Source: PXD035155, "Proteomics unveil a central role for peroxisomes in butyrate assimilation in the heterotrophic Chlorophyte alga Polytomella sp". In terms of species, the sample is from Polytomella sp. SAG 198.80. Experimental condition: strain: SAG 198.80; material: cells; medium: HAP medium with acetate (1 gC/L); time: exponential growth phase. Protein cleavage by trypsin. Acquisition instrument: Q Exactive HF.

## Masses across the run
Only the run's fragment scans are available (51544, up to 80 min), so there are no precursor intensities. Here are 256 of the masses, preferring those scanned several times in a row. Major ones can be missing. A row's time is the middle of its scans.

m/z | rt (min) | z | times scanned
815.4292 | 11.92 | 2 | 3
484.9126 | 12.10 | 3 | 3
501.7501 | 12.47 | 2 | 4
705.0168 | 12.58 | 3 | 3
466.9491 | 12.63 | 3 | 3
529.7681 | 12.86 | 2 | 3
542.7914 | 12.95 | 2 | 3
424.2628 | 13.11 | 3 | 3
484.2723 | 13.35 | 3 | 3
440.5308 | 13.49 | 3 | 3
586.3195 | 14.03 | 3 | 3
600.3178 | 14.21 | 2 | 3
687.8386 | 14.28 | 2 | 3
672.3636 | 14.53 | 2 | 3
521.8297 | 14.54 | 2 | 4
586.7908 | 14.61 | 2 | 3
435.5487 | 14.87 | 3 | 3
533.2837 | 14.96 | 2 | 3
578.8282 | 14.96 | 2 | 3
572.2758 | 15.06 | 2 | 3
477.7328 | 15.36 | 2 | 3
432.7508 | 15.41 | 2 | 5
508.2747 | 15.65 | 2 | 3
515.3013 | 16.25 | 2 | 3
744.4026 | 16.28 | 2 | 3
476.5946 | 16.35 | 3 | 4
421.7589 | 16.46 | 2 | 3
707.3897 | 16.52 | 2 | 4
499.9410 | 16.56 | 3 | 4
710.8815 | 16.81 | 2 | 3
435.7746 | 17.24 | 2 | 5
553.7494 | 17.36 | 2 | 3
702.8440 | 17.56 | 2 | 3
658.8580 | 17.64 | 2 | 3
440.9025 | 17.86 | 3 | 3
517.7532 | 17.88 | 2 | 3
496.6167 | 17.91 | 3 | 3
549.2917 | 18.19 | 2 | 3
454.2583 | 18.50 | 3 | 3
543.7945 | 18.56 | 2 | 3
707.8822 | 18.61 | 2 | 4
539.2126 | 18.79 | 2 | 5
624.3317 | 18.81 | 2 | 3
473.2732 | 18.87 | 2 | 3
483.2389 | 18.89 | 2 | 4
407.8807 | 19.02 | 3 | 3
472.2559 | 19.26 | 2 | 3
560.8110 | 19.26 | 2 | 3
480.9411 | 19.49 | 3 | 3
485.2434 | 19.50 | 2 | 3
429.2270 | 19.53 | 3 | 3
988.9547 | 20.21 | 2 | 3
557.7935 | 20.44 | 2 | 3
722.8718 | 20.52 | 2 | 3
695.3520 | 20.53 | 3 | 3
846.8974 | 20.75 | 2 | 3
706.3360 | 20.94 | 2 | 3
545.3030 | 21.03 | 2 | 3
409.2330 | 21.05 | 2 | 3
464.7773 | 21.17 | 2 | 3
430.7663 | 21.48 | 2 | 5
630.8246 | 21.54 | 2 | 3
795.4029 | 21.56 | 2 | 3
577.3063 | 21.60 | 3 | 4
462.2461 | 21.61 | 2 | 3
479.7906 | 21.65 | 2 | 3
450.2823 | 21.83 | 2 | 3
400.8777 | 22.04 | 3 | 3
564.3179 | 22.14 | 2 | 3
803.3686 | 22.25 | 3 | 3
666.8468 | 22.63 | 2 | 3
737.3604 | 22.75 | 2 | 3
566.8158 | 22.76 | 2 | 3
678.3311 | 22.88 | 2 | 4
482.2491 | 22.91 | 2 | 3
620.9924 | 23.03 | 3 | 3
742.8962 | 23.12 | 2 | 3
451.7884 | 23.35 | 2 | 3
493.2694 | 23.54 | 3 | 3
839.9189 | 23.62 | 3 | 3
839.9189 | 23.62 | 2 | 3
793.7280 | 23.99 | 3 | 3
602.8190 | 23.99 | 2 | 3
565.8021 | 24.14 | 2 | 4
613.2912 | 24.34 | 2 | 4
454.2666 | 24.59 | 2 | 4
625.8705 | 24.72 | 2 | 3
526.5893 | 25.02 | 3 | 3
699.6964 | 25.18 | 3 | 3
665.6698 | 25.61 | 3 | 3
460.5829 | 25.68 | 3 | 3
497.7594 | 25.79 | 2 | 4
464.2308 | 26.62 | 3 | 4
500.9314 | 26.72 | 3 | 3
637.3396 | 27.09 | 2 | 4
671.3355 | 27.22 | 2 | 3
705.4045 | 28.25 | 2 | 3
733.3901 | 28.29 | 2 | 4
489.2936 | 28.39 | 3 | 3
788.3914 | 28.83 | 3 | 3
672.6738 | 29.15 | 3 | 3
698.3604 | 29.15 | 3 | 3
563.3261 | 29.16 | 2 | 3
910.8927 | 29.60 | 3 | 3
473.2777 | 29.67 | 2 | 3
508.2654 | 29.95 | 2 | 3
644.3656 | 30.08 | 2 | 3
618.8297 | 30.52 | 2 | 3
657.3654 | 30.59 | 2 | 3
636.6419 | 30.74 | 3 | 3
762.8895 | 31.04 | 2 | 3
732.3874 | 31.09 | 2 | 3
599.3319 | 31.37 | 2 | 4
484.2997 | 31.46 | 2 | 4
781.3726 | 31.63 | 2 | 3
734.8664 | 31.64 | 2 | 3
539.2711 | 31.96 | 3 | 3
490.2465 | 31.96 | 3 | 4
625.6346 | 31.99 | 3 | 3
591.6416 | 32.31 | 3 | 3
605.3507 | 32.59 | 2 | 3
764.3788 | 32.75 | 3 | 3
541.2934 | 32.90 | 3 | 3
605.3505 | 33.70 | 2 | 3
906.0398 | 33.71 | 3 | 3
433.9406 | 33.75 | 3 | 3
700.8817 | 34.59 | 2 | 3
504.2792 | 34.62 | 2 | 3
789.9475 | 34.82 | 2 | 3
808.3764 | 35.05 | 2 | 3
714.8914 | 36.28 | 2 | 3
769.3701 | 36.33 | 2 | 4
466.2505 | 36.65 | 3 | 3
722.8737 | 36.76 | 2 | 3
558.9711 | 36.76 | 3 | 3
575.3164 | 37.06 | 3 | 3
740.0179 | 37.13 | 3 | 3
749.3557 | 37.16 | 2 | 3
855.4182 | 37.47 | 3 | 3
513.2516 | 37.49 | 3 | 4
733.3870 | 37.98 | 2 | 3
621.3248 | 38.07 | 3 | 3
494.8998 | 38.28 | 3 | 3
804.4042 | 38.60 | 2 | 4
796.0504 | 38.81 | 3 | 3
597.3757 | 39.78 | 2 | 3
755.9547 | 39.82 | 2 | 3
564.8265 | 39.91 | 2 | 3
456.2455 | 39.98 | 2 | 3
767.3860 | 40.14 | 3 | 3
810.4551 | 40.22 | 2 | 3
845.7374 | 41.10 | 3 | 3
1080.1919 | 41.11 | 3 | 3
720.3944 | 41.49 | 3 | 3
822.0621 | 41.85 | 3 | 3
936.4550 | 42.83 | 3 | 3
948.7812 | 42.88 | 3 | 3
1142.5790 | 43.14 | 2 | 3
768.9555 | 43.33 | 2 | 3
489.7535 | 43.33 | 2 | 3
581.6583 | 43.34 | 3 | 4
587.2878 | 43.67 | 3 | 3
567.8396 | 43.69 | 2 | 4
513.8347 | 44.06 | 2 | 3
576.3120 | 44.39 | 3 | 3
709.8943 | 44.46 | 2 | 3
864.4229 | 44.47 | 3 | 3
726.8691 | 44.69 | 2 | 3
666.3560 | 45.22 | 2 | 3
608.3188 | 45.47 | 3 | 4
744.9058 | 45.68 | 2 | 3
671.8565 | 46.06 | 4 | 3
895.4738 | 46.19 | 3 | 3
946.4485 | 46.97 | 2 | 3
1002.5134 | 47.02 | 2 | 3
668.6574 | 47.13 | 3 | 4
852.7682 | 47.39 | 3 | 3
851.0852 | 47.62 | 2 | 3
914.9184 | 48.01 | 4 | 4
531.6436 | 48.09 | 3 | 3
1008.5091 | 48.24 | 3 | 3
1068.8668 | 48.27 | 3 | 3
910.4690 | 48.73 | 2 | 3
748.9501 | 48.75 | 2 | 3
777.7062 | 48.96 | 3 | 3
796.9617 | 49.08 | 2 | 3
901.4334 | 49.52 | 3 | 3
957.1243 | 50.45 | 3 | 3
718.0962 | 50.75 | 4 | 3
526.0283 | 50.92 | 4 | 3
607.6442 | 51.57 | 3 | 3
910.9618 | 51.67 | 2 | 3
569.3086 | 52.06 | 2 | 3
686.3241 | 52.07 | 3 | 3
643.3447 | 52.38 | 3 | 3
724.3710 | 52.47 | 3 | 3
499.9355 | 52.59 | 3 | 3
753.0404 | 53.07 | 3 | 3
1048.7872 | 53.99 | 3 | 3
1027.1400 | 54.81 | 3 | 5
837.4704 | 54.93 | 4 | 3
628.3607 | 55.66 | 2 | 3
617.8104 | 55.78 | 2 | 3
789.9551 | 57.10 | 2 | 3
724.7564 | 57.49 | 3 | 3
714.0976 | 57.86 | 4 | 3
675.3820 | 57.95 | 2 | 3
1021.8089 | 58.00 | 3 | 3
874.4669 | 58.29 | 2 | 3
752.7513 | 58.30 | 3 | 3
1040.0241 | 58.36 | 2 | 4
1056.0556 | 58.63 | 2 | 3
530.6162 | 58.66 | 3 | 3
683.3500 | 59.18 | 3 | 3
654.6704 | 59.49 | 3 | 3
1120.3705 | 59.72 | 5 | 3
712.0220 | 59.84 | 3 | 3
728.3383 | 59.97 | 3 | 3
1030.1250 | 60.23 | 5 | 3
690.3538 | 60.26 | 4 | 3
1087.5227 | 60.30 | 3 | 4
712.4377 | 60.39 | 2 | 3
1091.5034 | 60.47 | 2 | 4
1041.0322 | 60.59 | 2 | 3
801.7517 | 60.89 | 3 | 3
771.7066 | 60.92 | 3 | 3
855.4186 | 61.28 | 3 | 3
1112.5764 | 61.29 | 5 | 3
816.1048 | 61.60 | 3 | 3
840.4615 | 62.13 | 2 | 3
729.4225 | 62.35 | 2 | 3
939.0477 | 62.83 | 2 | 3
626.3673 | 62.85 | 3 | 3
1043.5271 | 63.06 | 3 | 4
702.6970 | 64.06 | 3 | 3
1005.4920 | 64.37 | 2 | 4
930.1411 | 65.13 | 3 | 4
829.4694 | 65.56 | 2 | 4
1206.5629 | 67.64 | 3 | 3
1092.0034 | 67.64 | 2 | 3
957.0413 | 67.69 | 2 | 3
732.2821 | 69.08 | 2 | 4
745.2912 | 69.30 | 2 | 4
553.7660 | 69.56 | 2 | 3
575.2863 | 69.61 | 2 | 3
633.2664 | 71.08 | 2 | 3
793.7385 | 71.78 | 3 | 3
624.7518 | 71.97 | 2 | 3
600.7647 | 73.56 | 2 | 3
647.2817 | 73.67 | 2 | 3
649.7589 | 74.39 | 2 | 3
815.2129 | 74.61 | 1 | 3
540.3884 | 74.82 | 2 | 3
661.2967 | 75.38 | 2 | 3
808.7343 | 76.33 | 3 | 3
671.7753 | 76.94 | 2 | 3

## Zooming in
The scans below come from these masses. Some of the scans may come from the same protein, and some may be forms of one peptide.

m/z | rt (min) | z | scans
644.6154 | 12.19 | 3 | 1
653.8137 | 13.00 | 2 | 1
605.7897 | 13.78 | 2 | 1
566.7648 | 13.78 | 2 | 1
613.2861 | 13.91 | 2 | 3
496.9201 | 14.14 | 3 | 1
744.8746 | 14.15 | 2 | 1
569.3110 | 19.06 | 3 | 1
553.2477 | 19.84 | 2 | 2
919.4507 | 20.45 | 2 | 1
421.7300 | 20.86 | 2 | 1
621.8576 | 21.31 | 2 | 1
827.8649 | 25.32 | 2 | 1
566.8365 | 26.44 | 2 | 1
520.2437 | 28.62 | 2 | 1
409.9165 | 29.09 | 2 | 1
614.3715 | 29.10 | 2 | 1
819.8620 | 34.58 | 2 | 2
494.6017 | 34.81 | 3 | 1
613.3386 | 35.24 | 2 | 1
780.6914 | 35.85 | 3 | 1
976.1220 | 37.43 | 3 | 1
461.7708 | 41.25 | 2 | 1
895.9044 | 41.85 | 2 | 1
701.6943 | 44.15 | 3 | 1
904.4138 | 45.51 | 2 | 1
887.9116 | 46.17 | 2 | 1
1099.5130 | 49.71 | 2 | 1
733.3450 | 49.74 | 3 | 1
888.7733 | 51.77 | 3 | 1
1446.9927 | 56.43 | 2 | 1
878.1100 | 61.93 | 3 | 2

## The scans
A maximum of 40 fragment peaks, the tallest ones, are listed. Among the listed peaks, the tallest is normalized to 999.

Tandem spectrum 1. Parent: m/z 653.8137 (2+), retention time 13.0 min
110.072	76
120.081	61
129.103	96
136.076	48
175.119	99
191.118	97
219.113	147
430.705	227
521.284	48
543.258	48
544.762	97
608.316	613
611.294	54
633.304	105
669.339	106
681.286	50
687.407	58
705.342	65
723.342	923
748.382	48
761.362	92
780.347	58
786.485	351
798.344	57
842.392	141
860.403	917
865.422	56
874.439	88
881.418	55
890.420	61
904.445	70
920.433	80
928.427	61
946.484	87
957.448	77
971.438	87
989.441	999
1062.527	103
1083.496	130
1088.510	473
Explained peaks: 175.12 (y1), 521.28 (y4), 608.32 (y5), 723.34 (y6), 860.40 (y7), 430.71 (y7++), 989.44 (y8), 1088.51 (y9), 544.76 (y9++), 219.11 (b2), 842.39 (y7-H2O), 971.44 (y8-H2O), 191.12 (a2), 110.07 (imm H), 120.08 (imm F)
Proposed peptides:
1) AFVEHDSFQAR	99%
Protein: VHS domain-containing protein (PPAR00522_LOCUS4431, A0A7S0YBW1, Polytomella parva)

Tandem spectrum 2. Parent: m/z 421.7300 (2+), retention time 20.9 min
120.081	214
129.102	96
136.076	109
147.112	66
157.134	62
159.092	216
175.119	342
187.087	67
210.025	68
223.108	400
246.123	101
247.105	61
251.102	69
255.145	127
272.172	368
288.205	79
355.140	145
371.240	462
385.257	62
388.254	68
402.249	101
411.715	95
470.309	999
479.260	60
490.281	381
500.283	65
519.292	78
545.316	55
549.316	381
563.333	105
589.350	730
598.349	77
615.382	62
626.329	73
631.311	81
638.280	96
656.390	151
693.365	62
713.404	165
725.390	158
Explained peaks: 175.12 (y1), 272.17 (y2), 371.24 (y3), 470.31 (y4), 656.39 (y5), 713.40 (y6), 255.15 (y2-NH3), 355.14 (b3-H2O), 159.09 (imm W)
Proposed peptides:
1) EGWVVPR	99%
Protein: Acetyl-coenzyme A synthetase (PPAR00522_LOCUS11893, A0A6U0VSC6, Polytomella parva)

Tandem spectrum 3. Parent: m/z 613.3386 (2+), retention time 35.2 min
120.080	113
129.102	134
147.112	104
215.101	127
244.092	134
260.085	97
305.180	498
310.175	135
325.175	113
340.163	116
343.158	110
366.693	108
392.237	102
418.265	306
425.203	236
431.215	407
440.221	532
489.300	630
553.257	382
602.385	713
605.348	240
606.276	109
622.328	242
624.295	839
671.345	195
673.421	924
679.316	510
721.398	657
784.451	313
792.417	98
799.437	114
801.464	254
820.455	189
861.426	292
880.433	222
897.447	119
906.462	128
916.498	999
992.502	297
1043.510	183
Explained peaks: 147.11 (y1), 305.18 (y3), 418.27 (y4), 489.30 (y5), 602.39 (y6), 673.42 (y7), 916.50 (y9), 310.18 (b3), 425.20 (b4), 553.26 (b5), 624.30 (b6), 129.10 (y1-H2O), 784.45 (y8-NH3), 392.24 (y8-H2O++), 215.10 (int. VD), 244.09 (int. DQ), 343.16 (int. VDQ)
Proposed peptides:
1) [Gln->pyro-Glu]-QVVDQALAISAK	99%
Protein: Acetyl-coenzyme A synthetase (PPAR00522_LOCUS11893, A0A6U0VSC6, Polytomella parva)

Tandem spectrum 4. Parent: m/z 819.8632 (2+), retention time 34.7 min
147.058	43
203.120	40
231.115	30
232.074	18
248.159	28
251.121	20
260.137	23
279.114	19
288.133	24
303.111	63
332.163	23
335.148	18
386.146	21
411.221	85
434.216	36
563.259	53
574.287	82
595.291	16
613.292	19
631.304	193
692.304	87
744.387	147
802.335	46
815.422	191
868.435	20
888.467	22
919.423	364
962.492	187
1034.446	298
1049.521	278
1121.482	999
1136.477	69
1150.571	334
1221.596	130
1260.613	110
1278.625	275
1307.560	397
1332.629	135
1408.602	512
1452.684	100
Explained peaks: 335.15 (y2), 434.22 (y3), 563.26 (y4), 692.30 (y5), 919.42 (y7), 1034.45 (y8), 1121.48 (y9), 1307.56 (y10), 1408.60 (y11), 231.12 (b2), 332.16 (b3), 802.34 (y6-H2O), 203.12 (a2), 260.14 (int. TW-CO), 288.13 (int. TW)
Proposed peptides:
1) VMTWSDVQEEVC[Carbamidomethyl]R	99%
Protein: Acetyl-coenzyme A synthetase (PPAR00522_LOCUS11893, A0A6U0VSC6, Polytomella parva)

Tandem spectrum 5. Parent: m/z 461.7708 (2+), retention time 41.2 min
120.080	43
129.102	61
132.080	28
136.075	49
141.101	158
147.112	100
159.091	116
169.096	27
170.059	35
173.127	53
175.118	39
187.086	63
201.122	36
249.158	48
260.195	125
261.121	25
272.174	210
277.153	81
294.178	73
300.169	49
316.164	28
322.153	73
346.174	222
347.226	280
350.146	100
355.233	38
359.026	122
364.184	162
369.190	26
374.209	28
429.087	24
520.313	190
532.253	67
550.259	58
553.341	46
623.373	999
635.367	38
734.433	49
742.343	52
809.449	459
Explained peaks: 147.11 (y1), 260.20 (y2), 347.23 (y3), 623.37 (y5), 809.45 (y6), 300.17 (b2), 129.10 (y1-H2O), 272.17 (a2), 173.13 (int. LS-CO), 201.12 (int. LS), 249.16 (int. YL-CO), 277.15 (int. YL), 322.15 (int. WY-CO), 346.17 (int. YLS-H2O), 350.15 (int. WY), 364.18 (int. YLS), 550.26 (int. WYLS), 136.08 (imm Y), 159.09 (imm W)
Proposed peptides:
1) LWYLSIK	98%
Protein: Large ribosomal subunit protein uL29m (PPAR00522_LOCUS17029, A0A7S0VDR6, Polytomella parva)

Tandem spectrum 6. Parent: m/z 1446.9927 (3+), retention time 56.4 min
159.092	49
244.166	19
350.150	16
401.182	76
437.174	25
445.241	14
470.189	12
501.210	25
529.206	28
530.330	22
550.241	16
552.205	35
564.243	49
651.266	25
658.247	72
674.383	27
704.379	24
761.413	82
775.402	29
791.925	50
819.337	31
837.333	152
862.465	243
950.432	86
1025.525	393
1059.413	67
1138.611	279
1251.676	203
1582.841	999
Explained peaks: 244.17 (y2), 530.33 (y5), 674.38 (y7), 761.41 (y8), 862.47 (y9), 1025.53 (y10), 1138.61 (y11), 1251.68 (y12), 1582.84 (y15), 791.93 (y15++), 401.18 (b3), 564.24 (b4), 651.27 (b5), 837.33 (b7), 950.43 (b8), 819.34 (b7-H2O), 350.15 (int. WY), 445.24 (int. PSFL), 529.21 (int. PDC[Carbamidomethyl]GV), 552.21 (int. WYSD), 658.25 (int. PDC[Carbamidomethyl]GVE), 159.09 (imm W)
Proposed peptides:
1) DVWYSDAISEQSPDC[Carbamidomethyl]GVEWVDAEDPSFLLYTSGSTGKPK isolated at M+3	85%
2) something unlisted	15%
Protein: Acetyl-coenzyme A synthetase (PPAR00522_LOCUS11893, A0A6U0VSC6, Polytomella parva)

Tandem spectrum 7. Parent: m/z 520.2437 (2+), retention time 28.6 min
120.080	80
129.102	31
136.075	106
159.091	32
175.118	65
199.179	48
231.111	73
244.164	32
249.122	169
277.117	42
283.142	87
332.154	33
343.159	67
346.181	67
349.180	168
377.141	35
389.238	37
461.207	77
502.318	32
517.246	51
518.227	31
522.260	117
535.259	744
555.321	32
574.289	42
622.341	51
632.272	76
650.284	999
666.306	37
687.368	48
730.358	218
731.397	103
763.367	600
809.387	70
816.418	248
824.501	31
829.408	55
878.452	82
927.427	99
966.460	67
Explained peaks: 175.12 (y1), 349.18 (y3), 535.26 (y4), 650.28 (y5), 763.37 (y6), 277.12 (b2), 332.15 (y3-NH3), 517.25 (y4-H2O), 518.23 (y4-NH3), 632.27 (y5-H2O), 249.12 (a2), 120.08 (imm F), 159.09 (imm W)
Proposed peptides:
1) EFIDWSSR	99%
Protein: Large ribosomal subunit protein uL29m (PPAR00522_LOCUS17029, A0A7S0VDR6, Polytomella parva)

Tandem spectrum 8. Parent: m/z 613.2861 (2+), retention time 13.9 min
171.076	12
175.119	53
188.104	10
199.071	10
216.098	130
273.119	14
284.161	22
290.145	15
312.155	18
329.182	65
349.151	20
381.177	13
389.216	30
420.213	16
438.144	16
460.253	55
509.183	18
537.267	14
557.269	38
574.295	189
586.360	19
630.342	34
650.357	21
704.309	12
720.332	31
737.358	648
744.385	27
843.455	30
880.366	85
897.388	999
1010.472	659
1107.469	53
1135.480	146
Explained peaks: 175.12 (y1), 290.15 (y2), 389.22 (y3), 460.25 (y4), 574.30 (y5), 737.36 (y6), 897.39 (y7), 1010.47 (y8), 216.10 (b2), 329.18 (b3), 273.12 (y2-NH3), 557.27 (y5-NH3), 720.33 (y6-NH3), 880.37 (y7-NH3), 199.07 (b2-NH3), 312.16 (b3-NH3), 188.10 (a2), 349.15 (int. YNA), 438.14 (int. C[Carbamidomethyl]YN), 509.18 (int. C[Carbamidomethyl]YNA)
Proposed peptides:
1) TNLC[Carbamidomethyl]YNAVDR	99%
Protein: Acetyl-coenzyme A synthetase (PPAR00522_LOCUS11893, A0A6U0VSC6, Polytomella parva)

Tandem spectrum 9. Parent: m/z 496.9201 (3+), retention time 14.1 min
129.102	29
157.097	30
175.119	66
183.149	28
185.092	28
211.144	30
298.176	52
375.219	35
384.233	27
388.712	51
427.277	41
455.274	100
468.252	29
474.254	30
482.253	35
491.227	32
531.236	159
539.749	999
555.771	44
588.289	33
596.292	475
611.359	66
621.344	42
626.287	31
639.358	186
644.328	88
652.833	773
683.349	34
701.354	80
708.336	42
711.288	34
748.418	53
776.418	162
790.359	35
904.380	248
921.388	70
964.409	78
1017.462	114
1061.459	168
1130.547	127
Explained peaks: 175.12 (y1), 711.29 (y5), 491.23 (y7++), 539.75 (y8++), 596.29 (y9++), 652.83 (y10++), 701.35 (y11++), 185.09 (b2), 298.18 (b3), 964.41 (y7-NH3), 1061.46 (y8-NH3), 531.24 (y8-NH3++), 157.10 (a2), 183.15 (int. PL-CO), 211.14 (int. PL), 626.29 (int. PNREE)
Proposed peptides:
1) SPLIPNREEYDR	99%
Protein: Acetyl-coenzyme A synthetase (PPAR00522_LOCUS11893, A0A6U0VSC6, Polytomella parva)

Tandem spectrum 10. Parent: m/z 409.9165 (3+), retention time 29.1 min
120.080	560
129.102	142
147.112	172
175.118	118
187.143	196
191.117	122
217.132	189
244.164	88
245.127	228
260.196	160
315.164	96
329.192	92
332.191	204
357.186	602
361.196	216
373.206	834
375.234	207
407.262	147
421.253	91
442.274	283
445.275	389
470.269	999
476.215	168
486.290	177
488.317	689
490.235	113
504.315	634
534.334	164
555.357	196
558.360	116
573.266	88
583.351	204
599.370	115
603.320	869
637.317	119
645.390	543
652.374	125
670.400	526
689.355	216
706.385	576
Explained peaks: 147.11 (y1), 332.19 (y3), 445.28 (y4), 558.36 (y5), 645.39 (y6), 357.19 (b3), 470.27 (b4), 583.35 (b5), 129.10 (y1-H2O), 315.16 (y3-NH3), 652.37 (b6-H2O), 329.19 (a3), 442.27 (a4), 555.36 (a5)
Proposed peptides:
1) RAELLSIINAK	99%
Protein: Large ribosomal subunit protein uL29m (PPAR00522_LOCUS17029, A0A7S0VDR6, Polytomella parva)

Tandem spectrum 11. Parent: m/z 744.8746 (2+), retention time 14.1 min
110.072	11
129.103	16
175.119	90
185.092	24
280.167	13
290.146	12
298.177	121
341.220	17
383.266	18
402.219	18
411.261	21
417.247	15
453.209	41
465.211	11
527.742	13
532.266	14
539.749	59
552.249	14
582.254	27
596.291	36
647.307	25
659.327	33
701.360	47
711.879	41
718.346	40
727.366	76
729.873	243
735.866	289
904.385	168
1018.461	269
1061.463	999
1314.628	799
Same neutral mass as scan 9, at another charge and at about the same time. Shared peaks include scan 9's b2, b3, y1, y8++, y9++ and y11++.
Explained peaks: 175.12 (y1), 290.15 (y2), 453.21 (y3), 582.25 (y4), 539.75 (y8++), 596.29 (y9++), 701.36 (y11++), 185.09 (b2), 298.18 (b3), 411.26 (b4), 1314.63 (b11), 1061.46 (y8-NH3), 280.17 (b3-H2O), 383.27 (a4), 735.87 (prec-H2O++)
Proposed peptides:
1) SPLIPNREEYDR	99%
Protein: Acetyl-coenzyme A synthetase (PPAR00522_LOCUS11893, A0A6U0VSC6, Polytomella parva)

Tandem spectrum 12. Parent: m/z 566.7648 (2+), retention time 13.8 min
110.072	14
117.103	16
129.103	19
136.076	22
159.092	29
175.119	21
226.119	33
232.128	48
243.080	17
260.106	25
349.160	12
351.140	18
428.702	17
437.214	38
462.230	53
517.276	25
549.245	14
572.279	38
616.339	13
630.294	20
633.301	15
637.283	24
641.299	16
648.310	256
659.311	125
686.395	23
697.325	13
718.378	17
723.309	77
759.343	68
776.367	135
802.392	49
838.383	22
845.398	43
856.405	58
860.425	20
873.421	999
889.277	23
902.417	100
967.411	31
Explained peaks: 175.12 (y1), 462.23 (y4), 648.31 (y5), 776.37 (y6), 873.42 (y7), 437.21 (y7++), 260.11 (b2), 630.29 (y5-H2O), 759.34 (y6-NH3), 428.70 (y7-NH3++), 226.12 (int. PQ), 159.09 (imm W)
Proposed peptides:
1) VC[Carbamidomethyl]PQWTEGR	99%
Protein: Acetyl-coenzyme A synthetase (PPAR00522_LOCUS11893, A0A6U0VSC6, Polytomella parva)

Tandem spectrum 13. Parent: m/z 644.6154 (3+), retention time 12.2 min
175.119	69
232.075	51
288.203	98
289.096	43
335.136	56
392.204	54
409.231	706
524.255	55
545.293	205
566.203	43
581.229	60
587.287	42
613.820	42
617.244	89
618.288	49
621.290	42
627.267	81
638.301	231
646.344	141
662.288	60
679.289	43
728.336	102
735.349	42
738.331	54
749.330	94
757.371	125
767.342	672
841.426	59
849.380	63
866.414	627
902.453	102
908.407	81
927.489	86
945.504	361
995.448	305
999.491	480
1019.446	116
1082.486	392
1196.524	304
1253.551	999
Explained peaks: 175.12 (y1), 409.23 (y3), 524.26 (y4), 638.30 (y5), 767.34 (y6), 866.41 (y7), 995.45 (y8), 1082.49 (y9), 1196.52 (y10), 1253.55 (y11), 232.08 (b2), 289.10 (b3), 566.20 (b5), 679.29 (b6), 392.20 (y3-NH3), 749.33 (y6-H2O), 849.38 (y7-NH3), 335.14 (int. GYN)
Proposed peptides:
1) AC[Carbamidomethyl]GYNIGNSEVENDPHR	99%
Protein: Large ribosomal subunit protein uL29m (PPAR00522_LOCUS17029, A0A7S0VDR6, Polytomella parva)

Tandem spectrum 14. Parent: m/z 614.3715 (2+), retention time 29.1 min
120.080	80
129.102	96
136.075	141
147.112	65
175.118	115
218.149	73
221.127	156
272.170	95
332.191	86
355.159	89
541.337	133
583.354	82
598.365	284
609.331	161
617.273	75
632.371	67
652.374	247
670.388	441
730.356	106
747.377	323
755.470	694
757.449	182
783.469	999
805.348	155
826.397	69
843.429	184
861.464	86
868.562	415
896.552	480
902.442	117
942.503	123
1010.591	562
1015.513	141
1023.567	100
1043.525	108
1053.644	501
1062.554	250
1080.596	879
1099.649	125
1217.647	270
Same neutral mass as scan 10, at another charge and at about the same time. Shared peaks include scan 10's b5, y1 and y3.
Explained peaks: 147.11 (y1), 218.15 (y2), 332.19 (y3), 583.35 (b5), 670.39 (b6), 783.47 (b7), 896.55 (b8), 1010.59 (b9), 129.10 (y1-H2O), 541.34 (y5-NH3), 652.37 (b6-H2O), 755.47 (a7), 868.56 (a8)
Proposed peptides:
1) RAELLSIINAK	99%
Protein: Large ribosomal subunit protein uL29m (PPAR00522_LOCUS17029, A0A7S0VDR6, Polytomella parva)

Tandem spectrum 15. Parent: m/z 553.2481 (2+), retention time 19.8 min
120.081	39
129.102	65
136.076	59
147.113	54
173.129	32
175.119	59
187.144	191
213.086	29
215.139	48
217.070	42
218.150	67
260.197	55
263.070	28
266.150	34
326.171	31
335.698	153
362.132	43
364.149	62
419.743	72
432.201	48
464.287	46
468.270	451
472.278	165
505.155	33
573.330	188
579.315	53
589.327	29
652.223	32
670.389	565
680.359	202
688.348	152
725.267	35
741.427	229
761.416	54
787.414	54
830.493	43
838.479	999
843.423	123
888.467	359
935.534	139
Explained peaks: nothing assigned
Proposed peptides: no peptide assigned

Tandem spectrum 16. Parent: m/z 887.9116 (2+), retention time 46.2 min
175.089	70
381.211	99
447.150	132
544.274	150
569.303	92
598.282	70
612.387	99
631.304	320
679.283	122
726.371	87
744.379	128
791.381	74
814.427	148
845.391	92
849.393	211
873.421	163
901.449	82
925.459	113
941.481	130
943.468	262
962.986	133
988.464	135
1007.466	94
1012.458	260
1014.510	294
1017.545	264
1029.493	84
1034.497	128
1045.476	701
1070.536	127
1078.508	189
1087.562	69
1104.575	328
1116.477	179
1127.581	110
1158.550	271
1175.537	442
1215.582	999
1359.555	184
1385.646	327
Explained peaks: 381.21 (y3), 544.27 (y4), 631.30 (y5), 744.38 (y6), 873.42 (y7), 988.46 (y8), 1045.48 (y9), 1158.55 (y10), 1215.58 (y11), 447.15 (b4), 726.37 (y6-H2O), 175.09 (a2)
Proposed peptides:
1) AMEDIGLGDEISYFSK	99%
Protein: Uncharacterized protein (PPAR00522_LOCUS1566, A0A7S0UQ66, Polytomella parva)

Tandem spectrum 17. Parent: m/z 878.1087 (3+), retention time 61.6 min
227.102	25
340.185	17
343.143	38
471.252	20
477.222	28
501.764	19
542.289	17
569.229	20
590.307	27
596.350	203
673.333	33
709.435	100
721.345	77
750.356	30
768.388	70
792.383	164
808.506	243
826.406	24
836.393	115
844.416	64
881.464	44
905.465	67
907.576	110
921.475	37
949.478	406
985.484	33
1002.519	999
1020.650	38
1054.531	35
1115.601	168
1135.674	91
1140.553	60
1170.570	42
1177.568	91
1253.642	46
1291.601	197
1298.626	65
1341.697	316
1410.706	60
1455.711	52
Explained peaks: 477.22 (y4), 590.31 (y5), 721.35 (y6), 792.38 (y7), 905.47 (y8), 1002.52 (y9), 501.76 (y9++), 1115.60 (y10), 1341.70 (y12), 471.25 (b5), 542.29 (b6), 673.33 (b7), 836.39 (b8), 949.48 (b9), 1177.57 (b11), 1291.60 (b12), 985.48 (y9-NH3), 750.36 (b14-H2O++), 227.10 (int. PE), 340.19 (int. PEL), 343.14 (int. PMN)
Proposed peptides:
1) KGDAVAMYLPMNPELPIAMLAC[Carbamidomethyl]AR	99%
Protein: Acetyl-coenzyme A synthetase (PPAR00522_LOCUS11893, A0A6U0VSC6, Polytomella parva)

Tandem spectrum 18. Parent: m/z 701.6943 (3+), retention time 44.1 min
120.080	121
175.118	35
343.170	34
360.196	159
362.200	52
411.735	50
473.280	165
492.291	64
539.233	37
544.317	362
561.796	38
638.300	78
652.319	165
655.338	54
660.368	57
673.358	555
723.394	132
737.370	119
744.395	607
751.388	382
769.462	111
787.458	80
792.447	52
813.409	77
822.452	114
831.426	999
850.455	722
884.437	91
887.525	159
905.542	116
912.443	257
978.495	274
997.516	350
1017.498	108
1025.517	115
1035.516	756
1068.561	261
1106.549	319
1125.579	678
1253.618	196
Explained peaks: 175.12 (y1), 360.20 (y3), 473.28 (y4), 544.32 (y5), 673.36 (y6), 744.40 (y7), 831.43 (y8), 978.50 (y9), 1035.52 (y10), 1106.55 (y11), 1253.62 (y12), 492.29 (b5), 652.32 (b6), 751.39 (b7), 850.46 (b8), 997.52 (b9), 1068.56 (b10), 1125.58 (b11), 343.17 (y3-NH3), 813.41 (y8-H2O), 1017.50 (y10-H2O), 723.39 (a7), 120.08 (imm F)
Proposed peptides:
1) LGALHC[Carbamidomethyl]VVFAGFSAEALGQR	99%
Protein: Acetyl-coenzyme A synthetase (PPAR00522_LOCUS11893, A0A6U0VSC6, Polytomella parva)

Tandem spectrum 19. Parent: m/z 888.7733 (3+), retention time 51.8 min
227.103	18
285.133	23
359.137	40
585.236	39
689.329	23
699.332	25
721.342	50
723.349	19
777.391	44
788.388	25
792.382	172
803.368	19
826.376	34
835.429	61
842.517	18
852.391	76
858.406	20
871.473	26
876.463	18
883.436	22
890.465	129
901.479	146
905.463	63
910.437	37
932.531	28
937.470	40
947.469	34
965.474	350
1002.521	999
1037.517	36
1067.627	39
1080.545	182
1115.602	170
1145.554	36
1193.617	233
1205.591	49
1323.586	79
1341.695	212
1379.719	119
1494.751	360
Against scan 17, this peptide measures about 31.99 Da heavier. Recurring here: scan 17's y6, y7, y8, y9, y10 and y12. Moved by the same mass: scan 17's b12 to 1323.59.
Explained peaks: 721.34 (y6), 792.38 (y7), 905.46 (y8), 1002.52 (y9), 1115.60 (y10), 1341.70 (y12), 689.33 (b7), 852.39 (b8), 965.47 (b9), 1323.59 (b12), 788.39 (b8-CH4SO), 901.48 (b9-CH4SO), 947.47 (b9-H2O), 1145.55 (b11-CH4SO), 227.10 (int. PE), 359.14 (int. PM[Oxidation]N), 585.24 (int. PM[Oxidation]NPE)
Proposed peptides:
1) KGDAVAM[Oxidation]YLPM[Oxidation]NPELPIAMLAC[Carbamidomethyl]AR	90%
Protein: Acetyl-coenzyme A synthetase (PPAR00522_LOCUS11893, A0A6U0VSC6, Polytomella parva)

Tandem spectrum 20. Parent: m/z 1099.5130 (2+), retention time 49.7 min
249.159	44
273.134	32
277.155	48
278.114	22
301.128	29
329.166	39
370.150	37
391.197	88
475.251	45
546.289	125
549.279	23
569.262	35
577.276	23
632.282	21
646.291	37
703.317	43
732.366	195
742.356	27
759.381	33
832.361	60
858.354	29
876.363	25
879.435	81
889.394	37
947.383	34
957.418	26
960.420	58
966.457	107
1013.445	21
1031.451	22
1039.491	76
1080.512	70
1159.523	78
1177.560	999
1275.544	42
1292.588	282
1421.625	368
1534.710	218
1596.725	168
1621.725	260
Explained peaks: 475.25 (y4), 546.29 (y5), 732.37 (y6), 879.44 (y7), 966.46 (y8), 1080.51 (y9), 1177.56 (y10), 1292.59 (y11), 1421.63 (y12), 1534.71 (y13), 277.16 (b2), 391.20 (b3), 577.28 (b4), 646.29 (b5-H2O), 759.38 (b6-H2O), 249.16 (a2), 549.28 (a4), 273.13 (int. NW-CO), 278.11 (int. YN), 301.13 (int. NW), 632.28 (int. PNSFW), 703.32 (int. PNSFWA)
Proposed peptides:
1) LYNWSIEDPNSFWAEQAK	99%
Protein: Acetyl-coenzyme A synthetase (PPAR00522_LOCUS11893, A0A6U0VSC6, Polytomella parva)

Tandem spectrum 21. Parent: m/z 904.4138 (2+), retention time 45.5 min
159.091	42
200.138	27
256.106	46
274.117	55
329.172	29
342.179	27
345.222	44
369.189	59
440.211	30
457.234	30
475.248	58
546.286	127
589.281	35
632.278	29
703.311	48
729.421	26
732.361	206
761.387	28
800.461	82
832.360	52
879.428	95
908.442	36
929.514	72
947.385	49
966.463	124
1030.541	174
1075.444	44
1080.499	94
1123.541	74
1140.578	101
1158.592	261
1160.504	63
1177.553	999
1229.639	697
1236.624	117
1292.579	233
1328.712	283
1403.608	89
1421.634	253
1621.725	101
Relative to scan 20, the neutral mass is about 390.20 Da lighter. Shared peaks include scan 20's y5, y6, y7, y8, y9, y10, y11 and y12.
Explained peaks: 475.25 (y4), 546.29 (y5), 732.36 (y6), 879.43 (y7), 966.46 (y8), 1080.50 (y9), 1177.55 (y10), 589.28 (y10++), 1292.58 (y11), 1421.63 (y12), 1621.73 (y14), 274.12 (b2), 200.14 (y2-H2O), 457.23 (y4-H2O), 1403.61 (y12-H2O), 256.11 (b2-H2O), 369.19 (b3-H2O), 632.28 (int. PNSFW), 703.31 (int. PNSFWA), 159.09 (imm W)
Proposed peptides:
1) WSIEDPNSFWAEQAK	99%
Protein: Acetyl-coenzyme A synthetase (PPAR00522_LOCUS11893, A0A6U0VSC6, Polytomella parva)

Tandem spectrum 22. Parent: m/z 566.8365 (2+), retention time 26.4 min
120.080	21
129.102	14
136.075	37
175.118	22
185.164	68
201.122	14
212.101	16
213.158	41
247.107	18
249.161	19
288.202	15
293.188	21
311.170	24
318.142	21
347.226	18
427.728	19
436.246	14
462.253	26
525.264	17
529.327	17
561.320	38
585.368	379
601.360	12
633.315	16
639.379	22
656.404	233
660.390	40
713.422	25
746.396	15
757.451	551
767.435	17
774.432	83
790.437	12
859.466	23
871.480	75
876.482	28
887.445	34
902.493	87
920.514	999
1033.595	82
Explained peaks: 175.12 (y1), 585.37 (y5), 293.19 (y5++), 656.40 (y6), 757.45 (y7), 920.51 (y8), 1033.60 (y9), 213.16 (b2), 746.40 (b7), 639.38 (y6-NH3), 185.16 (a2), 136.08 (imm Y)
Proposed peptides:
1) VLYTAPTLVR	99%
Protein: Acetyl-coenzyme A synthetase (PPAR00522_LOCUS11893, A0A6U0VSC6, Polytomella parva)
Looks chimeric with: FDPNVVDLSK, charge 2, m/z 567.29; its peaks: 347.23 (y3), 462.25 (y4), 561.32 (y5), 660.39 (y6), 774.43 (y7), 871.48 (y8)

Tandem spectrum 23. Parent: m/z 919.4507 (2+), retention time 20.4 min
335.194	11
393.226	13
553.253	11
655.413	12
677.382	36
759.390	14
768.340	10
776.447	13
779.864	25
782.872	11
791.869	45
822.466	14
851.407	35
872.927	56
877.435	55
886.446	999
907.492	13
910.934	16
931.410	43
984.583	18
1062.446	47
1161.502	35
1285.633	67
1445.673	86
Explained peaks: 335.19 (y3), 677.38 (y7), 776.45 (y8), 907.49 (y9), 1285.63 (y13), 1445.67 (y14), 791.87 (y15++), 393.23 (b4), 553.25 (b5), 768.34 (b8), 931.41 (b9), 1062.45 (b10), 1161.50 (b11), 782.87 (y15-H2O++), 910.93 (prec-NH3++)
Proposed peptides:
1) GVVHC[Carbamidomethyl]TGGYMVGTALTSK	90%
Protein: Acetyl-coenzyme A synthetase (PPAR00522_LOCUS11893, A0A6U0VSC6, Polytomella parva)

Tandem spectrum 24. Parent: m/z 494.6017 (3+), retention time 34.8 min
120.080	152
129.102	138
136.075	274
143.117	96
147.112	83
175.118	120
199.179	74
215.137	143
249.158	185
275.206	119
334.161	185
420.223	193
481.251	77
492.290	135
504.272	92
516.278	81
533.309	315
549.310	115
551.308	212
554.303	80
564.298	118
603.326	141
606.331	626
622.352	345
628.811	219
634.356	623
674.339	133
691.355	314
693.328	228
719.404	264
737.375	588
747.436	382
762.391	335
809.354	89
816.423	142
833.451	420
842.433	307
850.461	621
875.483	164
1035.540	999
Explained peaks: 147.11 (y1), 691.36 (y6), 1035.54 (b9), 129.10 (y1-H2O), 674.34 (y6-NH3), 120.08 (imm F)
Proposed peptides:
1) VVFTTSRM[Oxidation]PRGSK	30%
2) something unlisted	70%
Protein: Acetyl-coenzyme A synthetase (PPAR00522_LOCUS11893, A0A6U0VSC6, Polytomella parva), if the peptide is right

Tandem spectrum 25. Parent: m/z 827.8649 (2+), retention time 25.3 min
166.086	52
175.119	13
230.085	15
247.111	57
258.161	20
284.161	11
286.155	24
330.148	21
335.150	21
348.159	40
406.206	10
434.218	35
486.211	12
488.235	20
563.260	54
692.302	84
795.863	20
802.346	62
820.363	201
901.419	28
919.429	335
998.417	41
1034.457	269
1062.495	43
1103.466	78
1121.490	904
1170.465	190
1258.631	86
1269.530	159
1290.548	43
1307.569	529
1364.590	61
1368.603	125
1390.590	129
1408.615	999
Relative to scan 4, the neutral mass is about 16.00 Da heavier. The peaks in common include scan 4's y3, y4, y5, y7, y8, y9, y10 and y11. Moved by the same mass: that scan's b2 to 247.11, b3 to 348.16.
Explained peaks: 175.12 (y1), 335.15 (y2), 434.22 (y3), 563.26 (y4), 692.30 (y5), 820.36 (y6), 919.43 (y7), 1034.46 (y8), 1121.49 (y9), 1307.57 (y10), 1408.62 (y11), 247.11 (b2), 348.16 (b3), 802.35 (y6-H2O), 901.42 (y7-H2O), 1290.55 (y10-NH3), 284.16 (b3-CH4SO), 330.15 (b3-H2O), 795.86 (prec-CH4SO++)
Proposed peptides:
1) VM[Oxidation]TWSDVQEEVC[Carbamidomethyl]R	99%
Protein: Acetyl-coenzyme A synthetase (PPAR00522_LOCUS11893, A0A6U0VSC6, Polytomella parva)
Looks chimeric with: WVVVGDENYGEGSSR, charge 2, m/z 827.38; its peaks: 286.16 (b2), 406.21 (y4), 998.42 (y9), 1062.50 (b9), 1170.47 (y11), 1269.53 (y12), 1368.60 (y13)

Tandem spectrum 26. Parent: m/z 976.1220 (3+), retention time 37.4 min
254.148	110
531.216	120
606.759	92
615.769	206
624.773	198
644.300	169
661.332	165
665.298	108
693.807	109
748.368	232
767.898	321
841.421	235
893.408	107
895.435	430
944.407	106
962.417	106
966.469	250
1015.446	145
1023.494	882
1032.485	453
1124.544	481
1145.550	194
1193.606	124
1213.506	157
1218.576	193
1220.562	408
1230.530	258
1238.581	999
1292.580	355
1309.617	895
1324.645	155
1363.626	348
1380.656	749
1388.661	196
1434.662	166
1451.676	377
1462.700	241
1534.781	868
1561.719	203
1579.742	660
Explained peaks: 748.37 (y6), 895.44 (y7), 966.47 (y8), 1023.49 (y9), 1124.54 (y10), 1238.58 (y11), 1309.62 (y12), 1380.66 (y13), 1451.68 (y14), 1579.74 (y16), 661.33 (b5), 962.42 (b8), 1220.56 (y11-H2O), 1292.58 (y12-NH3), 1363.63 (y13-NH3), 1434.66 (y14-NH3), 1561.72 (y16-H2O), 531.22 (b4-NH3), 644.30 (b5-NH3), 944.41 (b8-H2O), 1015.45 (b9-H2O), 1230.53 (b11-H2O)
Proposed peptides:
1) QYQQLGDEANTVGAAAANTGAFSNQFPR	90%
Protein: Uncharacterized protein (PPAR00522_LOCUS1566, A0A7S0UQ66, Polytomella parva)

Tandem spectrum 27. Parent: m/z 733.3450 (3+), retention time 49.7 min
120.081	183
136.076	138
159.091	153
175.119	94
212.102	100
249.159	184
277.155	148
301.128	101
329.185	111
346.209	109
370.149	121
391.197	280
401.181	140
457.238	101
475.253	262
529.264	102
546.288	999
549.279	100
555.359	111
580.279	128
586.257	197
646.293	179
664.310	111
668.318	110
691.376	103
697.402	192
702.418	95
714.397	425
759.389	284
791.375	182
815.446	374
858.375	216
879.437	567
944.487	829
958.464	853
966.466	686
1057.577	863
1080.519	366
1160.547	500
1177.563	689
The same neutral mass as scan 20, at another charge and at about the same time. The peaks in common include that scan's b2, b3, y4, y5, y7, y8, y9 and y10.
Explained peaks: 346.21 (y3), 475.25 (y4), 546.29 (y5), 879.44 (y7), 966.47 (y8), 1080.52 (y9), 1177.56 (y10), 277.16 (b2), 391.20 (b3), 664.31 (b5), 329.19 (y3-NH3), 457.24 (y4-H2O), 529.26 (y5-NH3), 1160.55 (y10-NH3), 580.28 (y10-H2O++), 646.29 (b5-H2O), 759.39 (b6-H2O), 249.16 (a2), 212.10 (int. PN), 301.13 (int. NW), 120.08 (imm F), 136.08 (imm Y), 159.09 (imm W)
Proposed peptides:
1) LYNWSIEDPNSFWAEQAK	99%
Protein: Acetyl-coenzyme A synthetase (PPAR00522_LOCUS11893, A0A6U0VSC6, Polytomella parva)

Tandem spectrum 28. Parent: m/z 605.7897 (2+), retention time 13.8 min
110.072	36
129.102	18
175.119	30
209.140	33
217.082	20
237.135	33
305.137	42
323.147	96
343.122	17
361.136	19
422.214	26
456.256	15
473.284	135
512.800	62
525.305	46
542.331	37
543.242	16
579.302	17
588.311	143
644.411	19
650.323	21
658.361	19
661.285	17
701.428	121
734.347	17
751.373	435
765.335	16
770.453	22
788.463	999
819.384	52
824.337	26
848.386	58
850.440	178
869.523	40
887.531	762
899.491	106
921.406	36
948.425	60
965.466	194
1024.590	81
Explained peaks: 175.12 (y1), 473.28 (y4), 588.31 (y5), 751.37 (y6), 850.44 (y7), 965.47 (y8), 361.14 (b4), 456.26 (y4-NH3), 734.35 (y6-NH3), 343.12 (b4-H2O)
Proposed peptides:
1) SGTDVYDQGIR	99%
Protein: VHS domain-containing protein (PPAR00522_LOCUS4431, A0A7S0YBW1, Polytomella parva)
Looks chimeric with: NAHVSGSVIGIR, charge 2, m/z 605.34; its peaks: 323.15 (b3), 422.21 (b4), 644.41 (y6), 701.43 (y7), 788.46 (y8), 887.53 (y9), 1024.59 (y10)

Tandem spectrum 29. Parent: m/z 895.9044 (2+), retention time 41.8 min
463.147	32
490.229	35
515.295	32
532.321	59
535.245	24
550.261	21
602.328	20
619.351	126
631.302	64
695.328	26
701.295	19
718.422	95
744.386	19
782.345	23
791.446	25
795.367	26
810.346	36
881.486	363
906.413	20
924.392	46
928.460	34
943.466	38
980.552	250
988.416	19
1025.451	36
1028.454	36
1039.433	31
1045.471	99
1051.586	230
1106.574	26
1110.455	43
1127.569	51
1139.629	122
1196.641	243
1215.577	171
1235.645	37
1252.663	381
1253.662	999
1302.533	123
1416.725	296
Against scan 16, the neutral mass is about 15.99 Da heavier. Recurring here: that scan's y5, y6, y9 and y11. Moved by the same mass: scan 16's b4 to 463.15.
Explained peaks: 631.30 (y5), 744.39 (y6), 1045.47 (y9), 1215.58 (y11), 463.15 (b4), 1028.45 (y9-NH3)
Proposed peptides:
1) AM[Oxidation]EDIGLGDEISYFSK	90%
Protein: Uncharacterized protein (PPAR00522_LOCUS1566, A0A7S0UQ66, Polytomella parva)

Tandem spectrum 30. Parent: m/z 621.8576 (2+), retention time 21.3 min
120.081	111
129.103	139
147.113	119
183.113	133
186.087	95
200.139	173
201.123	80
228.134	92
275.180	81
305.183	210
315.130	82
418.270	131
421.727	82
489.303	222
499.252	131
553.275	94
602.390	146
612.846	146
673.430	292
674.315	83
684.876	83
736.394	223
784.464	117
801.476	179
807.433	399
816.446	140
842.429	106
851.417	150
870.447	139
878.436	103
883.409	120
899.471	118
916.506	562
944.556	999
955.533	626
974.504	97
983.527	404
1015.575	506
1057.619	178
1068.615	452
Against scan 3, the neutral mass is about 17.04 Da heavier. The peaks in common include that scan's y1, y3, y4, y5, y6, y7 and y9.
Explained peaks: 147.11 (y1), 305.18 (y3), 418.27 (y4), 489.30 (y5), 602.39 (y6), 673.43 (y7), 801.48 (y8), 916.51 (y9), 1015.58 (y10), 228.13 (b2), 129.10 (y1-H2O), 201.12 (y2-NH3), 784.46 (y8-NH3), 899.47 (y9-NH3), 736.39 (b7-H2O), 807.43 (b8-H2O), 200.14 (a2), 612.85 (prec-H2O++), 315.13 (int. DQA)
Proposed peptides:
1) QVVDQALAISAK	99%
Protein: Acetyl-coenzyme A synthetase (PPAR00522_LOCUS11893, A0A6U0VSC6, Polytomella parva)

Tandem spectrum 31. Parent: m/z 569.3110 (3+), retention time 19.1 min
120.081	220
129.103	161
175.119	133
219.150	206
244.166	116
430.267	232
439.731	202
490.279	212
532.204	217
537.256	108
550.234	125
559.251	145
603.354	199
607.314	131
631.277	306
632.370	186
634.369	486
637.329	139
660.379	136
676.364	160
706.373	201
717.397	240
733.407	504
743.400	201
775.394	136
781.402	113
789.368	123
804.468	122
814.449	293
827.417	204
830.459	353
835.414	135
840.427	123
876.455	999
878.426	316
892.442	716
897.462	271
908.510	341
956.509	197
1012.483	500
Explained peaks: 430.27 (y4), 632.37 (y6), 733.41 (y7), 830.46 (y8), 775.39 (y15++), 490.28 (b4), 603.35 (b5), 660.38 (b6), 876.46 (b8), 129.10 (y1-H2O), 120.08 (imm F)
Proposed peptides:
1) RFVSLGTDPTTTPSVK	99%
Protein: VHS domain-containing protein (PPAR00522_LOCUS4431, A0A7S0YBW1, Polytomella parva)

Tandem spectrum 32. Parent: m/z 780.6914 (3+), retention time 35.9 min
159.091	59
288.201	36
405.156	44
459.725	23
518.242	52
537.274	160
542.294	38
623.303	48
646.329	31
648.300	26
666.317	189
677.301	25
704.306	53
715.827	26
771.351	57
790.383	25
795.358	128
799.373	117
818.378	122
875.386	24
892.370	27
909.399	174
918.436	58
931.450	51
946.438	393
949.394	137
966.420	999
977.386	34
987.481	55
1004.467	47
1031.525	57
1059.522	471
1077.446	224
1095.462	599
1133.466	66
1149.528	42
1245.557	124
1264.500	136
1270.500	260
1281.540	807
Explained peaks: 537.27 (y4), 666.32 (y5), 795.36 (y6), 909.40 (y7), 966.42 (y8), 1095.46 (y9), 1281.54 (y10), 771.35 (y12++), 542.29 (b6), 799.37 (b8), 946.44 (b9), 1059.52 (b10), 623.30 (b11++), 648.30 (y5-H2O), 892.37 (y7-NH3), 949.39 (y8-NH3), 1077.45 (y9-H2O), 1031.53 (a10), 405.16 (int. PC[Carbamidomethyl]F), 518.24 (int. PC[Carbamidomethyl]FI), 159.09 (imm W)
Proposed peptides:
1) AGLGDKPC[Carbamidomethyl]FIWEGNEESFQR	99%
Protein: Acetyl-coenzyme A synthetase (PPAR00522_LOCUS11893, A0A6U0VSC6, Polytomella parva)

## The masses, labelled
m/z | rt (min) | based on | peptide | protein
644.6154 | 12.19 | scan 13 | AC[Carbamidomethyl]GYNIGNSEVENDPHR | Large ribosomal subunit protein uL29m (A0A7S0VDR6)
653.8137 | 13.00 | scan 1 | AFVEHDSFQAR | VHS domain-containing protein (A0A7S0YBW1)
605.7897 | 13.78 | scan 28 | SGTDVYDQGIR | VHS domain-containing protein (A0A7S0YBW1)
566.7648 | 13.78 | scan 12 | VC[Carbamidomethyl]PQWTEGR | Acetyl-coenzyme A synthetase (A0A6U0VSC6)
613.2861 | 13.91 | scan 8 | TNLC[Carbamidomethyl]YNAVDR | Acetyl-coenzyme A synthetase (A0A6U0VSC6)
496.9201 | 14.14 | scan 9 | SPLIPNREEYDR | Acetyl-coenzyme A synthetase (A0A6U0VSC6)
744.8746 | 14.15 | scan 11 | SPLIPNREEYDR | Acetyl-coenzyme A synthetase (A0A6U0VSC6)
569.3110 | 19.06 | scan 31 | RFVSLGTDPTTTPSVK | VHS domain-containing protein (A0A7S0YBW1)
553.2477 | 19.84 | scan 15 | unknown | -
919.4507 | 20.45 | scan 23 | GVVHC[Carbamidomethyl]TGGYMVGTALTSK | Acetyl-coenzyme A synthetase (A0A6U0VSC6)
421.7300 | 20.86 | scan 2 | EGWVVPR | Acetyl-coenzyme A synthetase (A0A6U0VSC6)
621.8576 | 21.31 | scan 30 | QVVDQALAISAK | Acetyl-coenzyme A synthetase (A0A6U0VSC6)
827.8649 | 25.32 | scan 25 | VM[Oxidation]TWSDVQEEVC[Carbamidomethyl]R | Acetyl-coenzyme A synthetase (A0A6U0VSC6)
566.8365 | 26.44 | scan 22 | VLYTAPTLVR | Acetyl-coenzyme A synthetase (A0A6U0VSC6)
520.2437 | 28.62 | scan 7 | EFIDWSSR | Large ribosomal subunit protein uL29m (A0A7S0VDR6)
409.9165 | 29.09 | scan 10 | RAELLSIINAK | Large ribosomal subunit protein uL29m (A0A7S0VDR6)
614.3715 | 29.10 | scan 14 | RAELLSIINAK | Large ribosomal subunit protein uL29m (A0A7S0VDR6)
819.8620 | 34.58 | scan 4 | VMTWSDVQEEVC[Carbamidomethyl]R | Acetyl-coenzyme A synthetase (A0A6U0VSC6)
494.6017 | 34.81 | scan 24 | VVFTTSRM[Oxidation]PRGSK (only a guess) | Acetyl-coenzyme A synthetase (A0A6U0VSC6), if the peptide is right
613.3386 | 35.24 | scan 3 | [Gln->pyro-Glu]-QVVDQALAISAK | Acetyl-coenzyme A synthetase (A0A6U0VSC6)
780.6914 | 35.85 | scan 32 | AGLGDKPC[Carbamidomethyl]FIWEGNEESFQR | Acetyl-coenzyme A synthetase (A0A6U0VSC6)
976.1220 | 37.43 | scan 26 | QYQQLGDEANTVGAAAANTGAFSNQFPR | Uncharacterized protein (A0A7S0UQ66)
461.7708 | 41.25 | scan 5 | LWYLSIK | Large ribosomal subunit protein uL29m (A0A7S0VDR6)
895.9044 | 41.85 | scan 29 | AM[Oxidation]EDIGLGDEISYFSK | Uncharacterized protein (A0A7S0UQ66)
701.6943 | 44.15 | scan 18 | LGALHC[Carbamidomethyl]VVFAGFSAEALGQR | Acetyl-coenzyme A synthetase (A0A6U0VSC6)
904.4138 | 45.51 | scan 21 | WSIEDPNSFWAEQAK | Acetyl-coenzyme A synthetase (A0A6U0VSC6)
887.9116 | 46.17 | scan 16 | AMEDIGLGDEISYFSK | Uncharacterized protein (A0A7S0UQ66)
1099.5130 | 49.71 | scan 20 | LYNWSIEDPNSFWAEQAK | Acetyl-coenzyme A synthetase (A0A6U0VSC6)
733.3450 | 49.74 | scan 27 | LYNWSIEDPNSFWAEQAK | Acetyl-coenzyme A synthetase (A0A6U0VSC6)
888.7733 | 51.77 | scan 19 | KGDAVAM[Oxidation]YLPM[Oxidation]NPELPIAMLAC[Carbamidomethyl]AR | Acetyl-coenzyme A synthetase (A0A6U0VSC6)
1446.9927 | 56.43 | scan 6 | DVWYSDAISEQSPDC[Carbamidomethyl]GVEWVDAEDPSFLLYTSGSTGKPK isolated at M+3 | Acetyl-coenzyme A synthetase (A0A6U0VSC6)
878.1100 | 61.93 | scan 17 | KGDAVAMYLPMNPELPIAMLAC[Carbamidomethyl]AR | Acetyl-coenzyme A synthetase (A0A6U0VSC6)

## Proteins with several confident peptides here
- Scans 1, 28 and 31: 3 peptides of VHS domain-containing protein (PPAR00522_LOCUS4431, A0A7S0YBW1, Polytomella parva). These scans cover residues 32-42, 83-93 and 107-122 of its 383 residues.
- Scans 2, 3, 4, 6, 8, 9, 11, 12, 17, 18, 19, 20, 21, 22, 23, 25, 27, 30 and 32: 14 peptides of Acetyl-coenzyme A synthetase (PPAR00522_LOCUS11893, A0A6U0VSC6, Polytomella parva). These scans cover residues 26-55, 89-98, 102-134, 146-189, 215-233, 245-310 and 373-382 of its 669 residues. Scan 24 may belong here too.
- Scans 5, 7, 10, 13 and 14: 4 peptides of Large ribosomal subunit protein uL29m (PPAR00522_LOCUS17029, A0A7S0VDR6, Polytomella parva). These scans cover residues 58-65, 92-98, 121-137 and 167-177 of its 177 residues.
- Scans 16, 26 and 29: 2 peptides of Uncharacterized protein (PPAR00522_LOCUS1566, A0A7S0UQ66, Polytomella parva). These scans cover residues 64-79 and 263-290 of its 384 residues.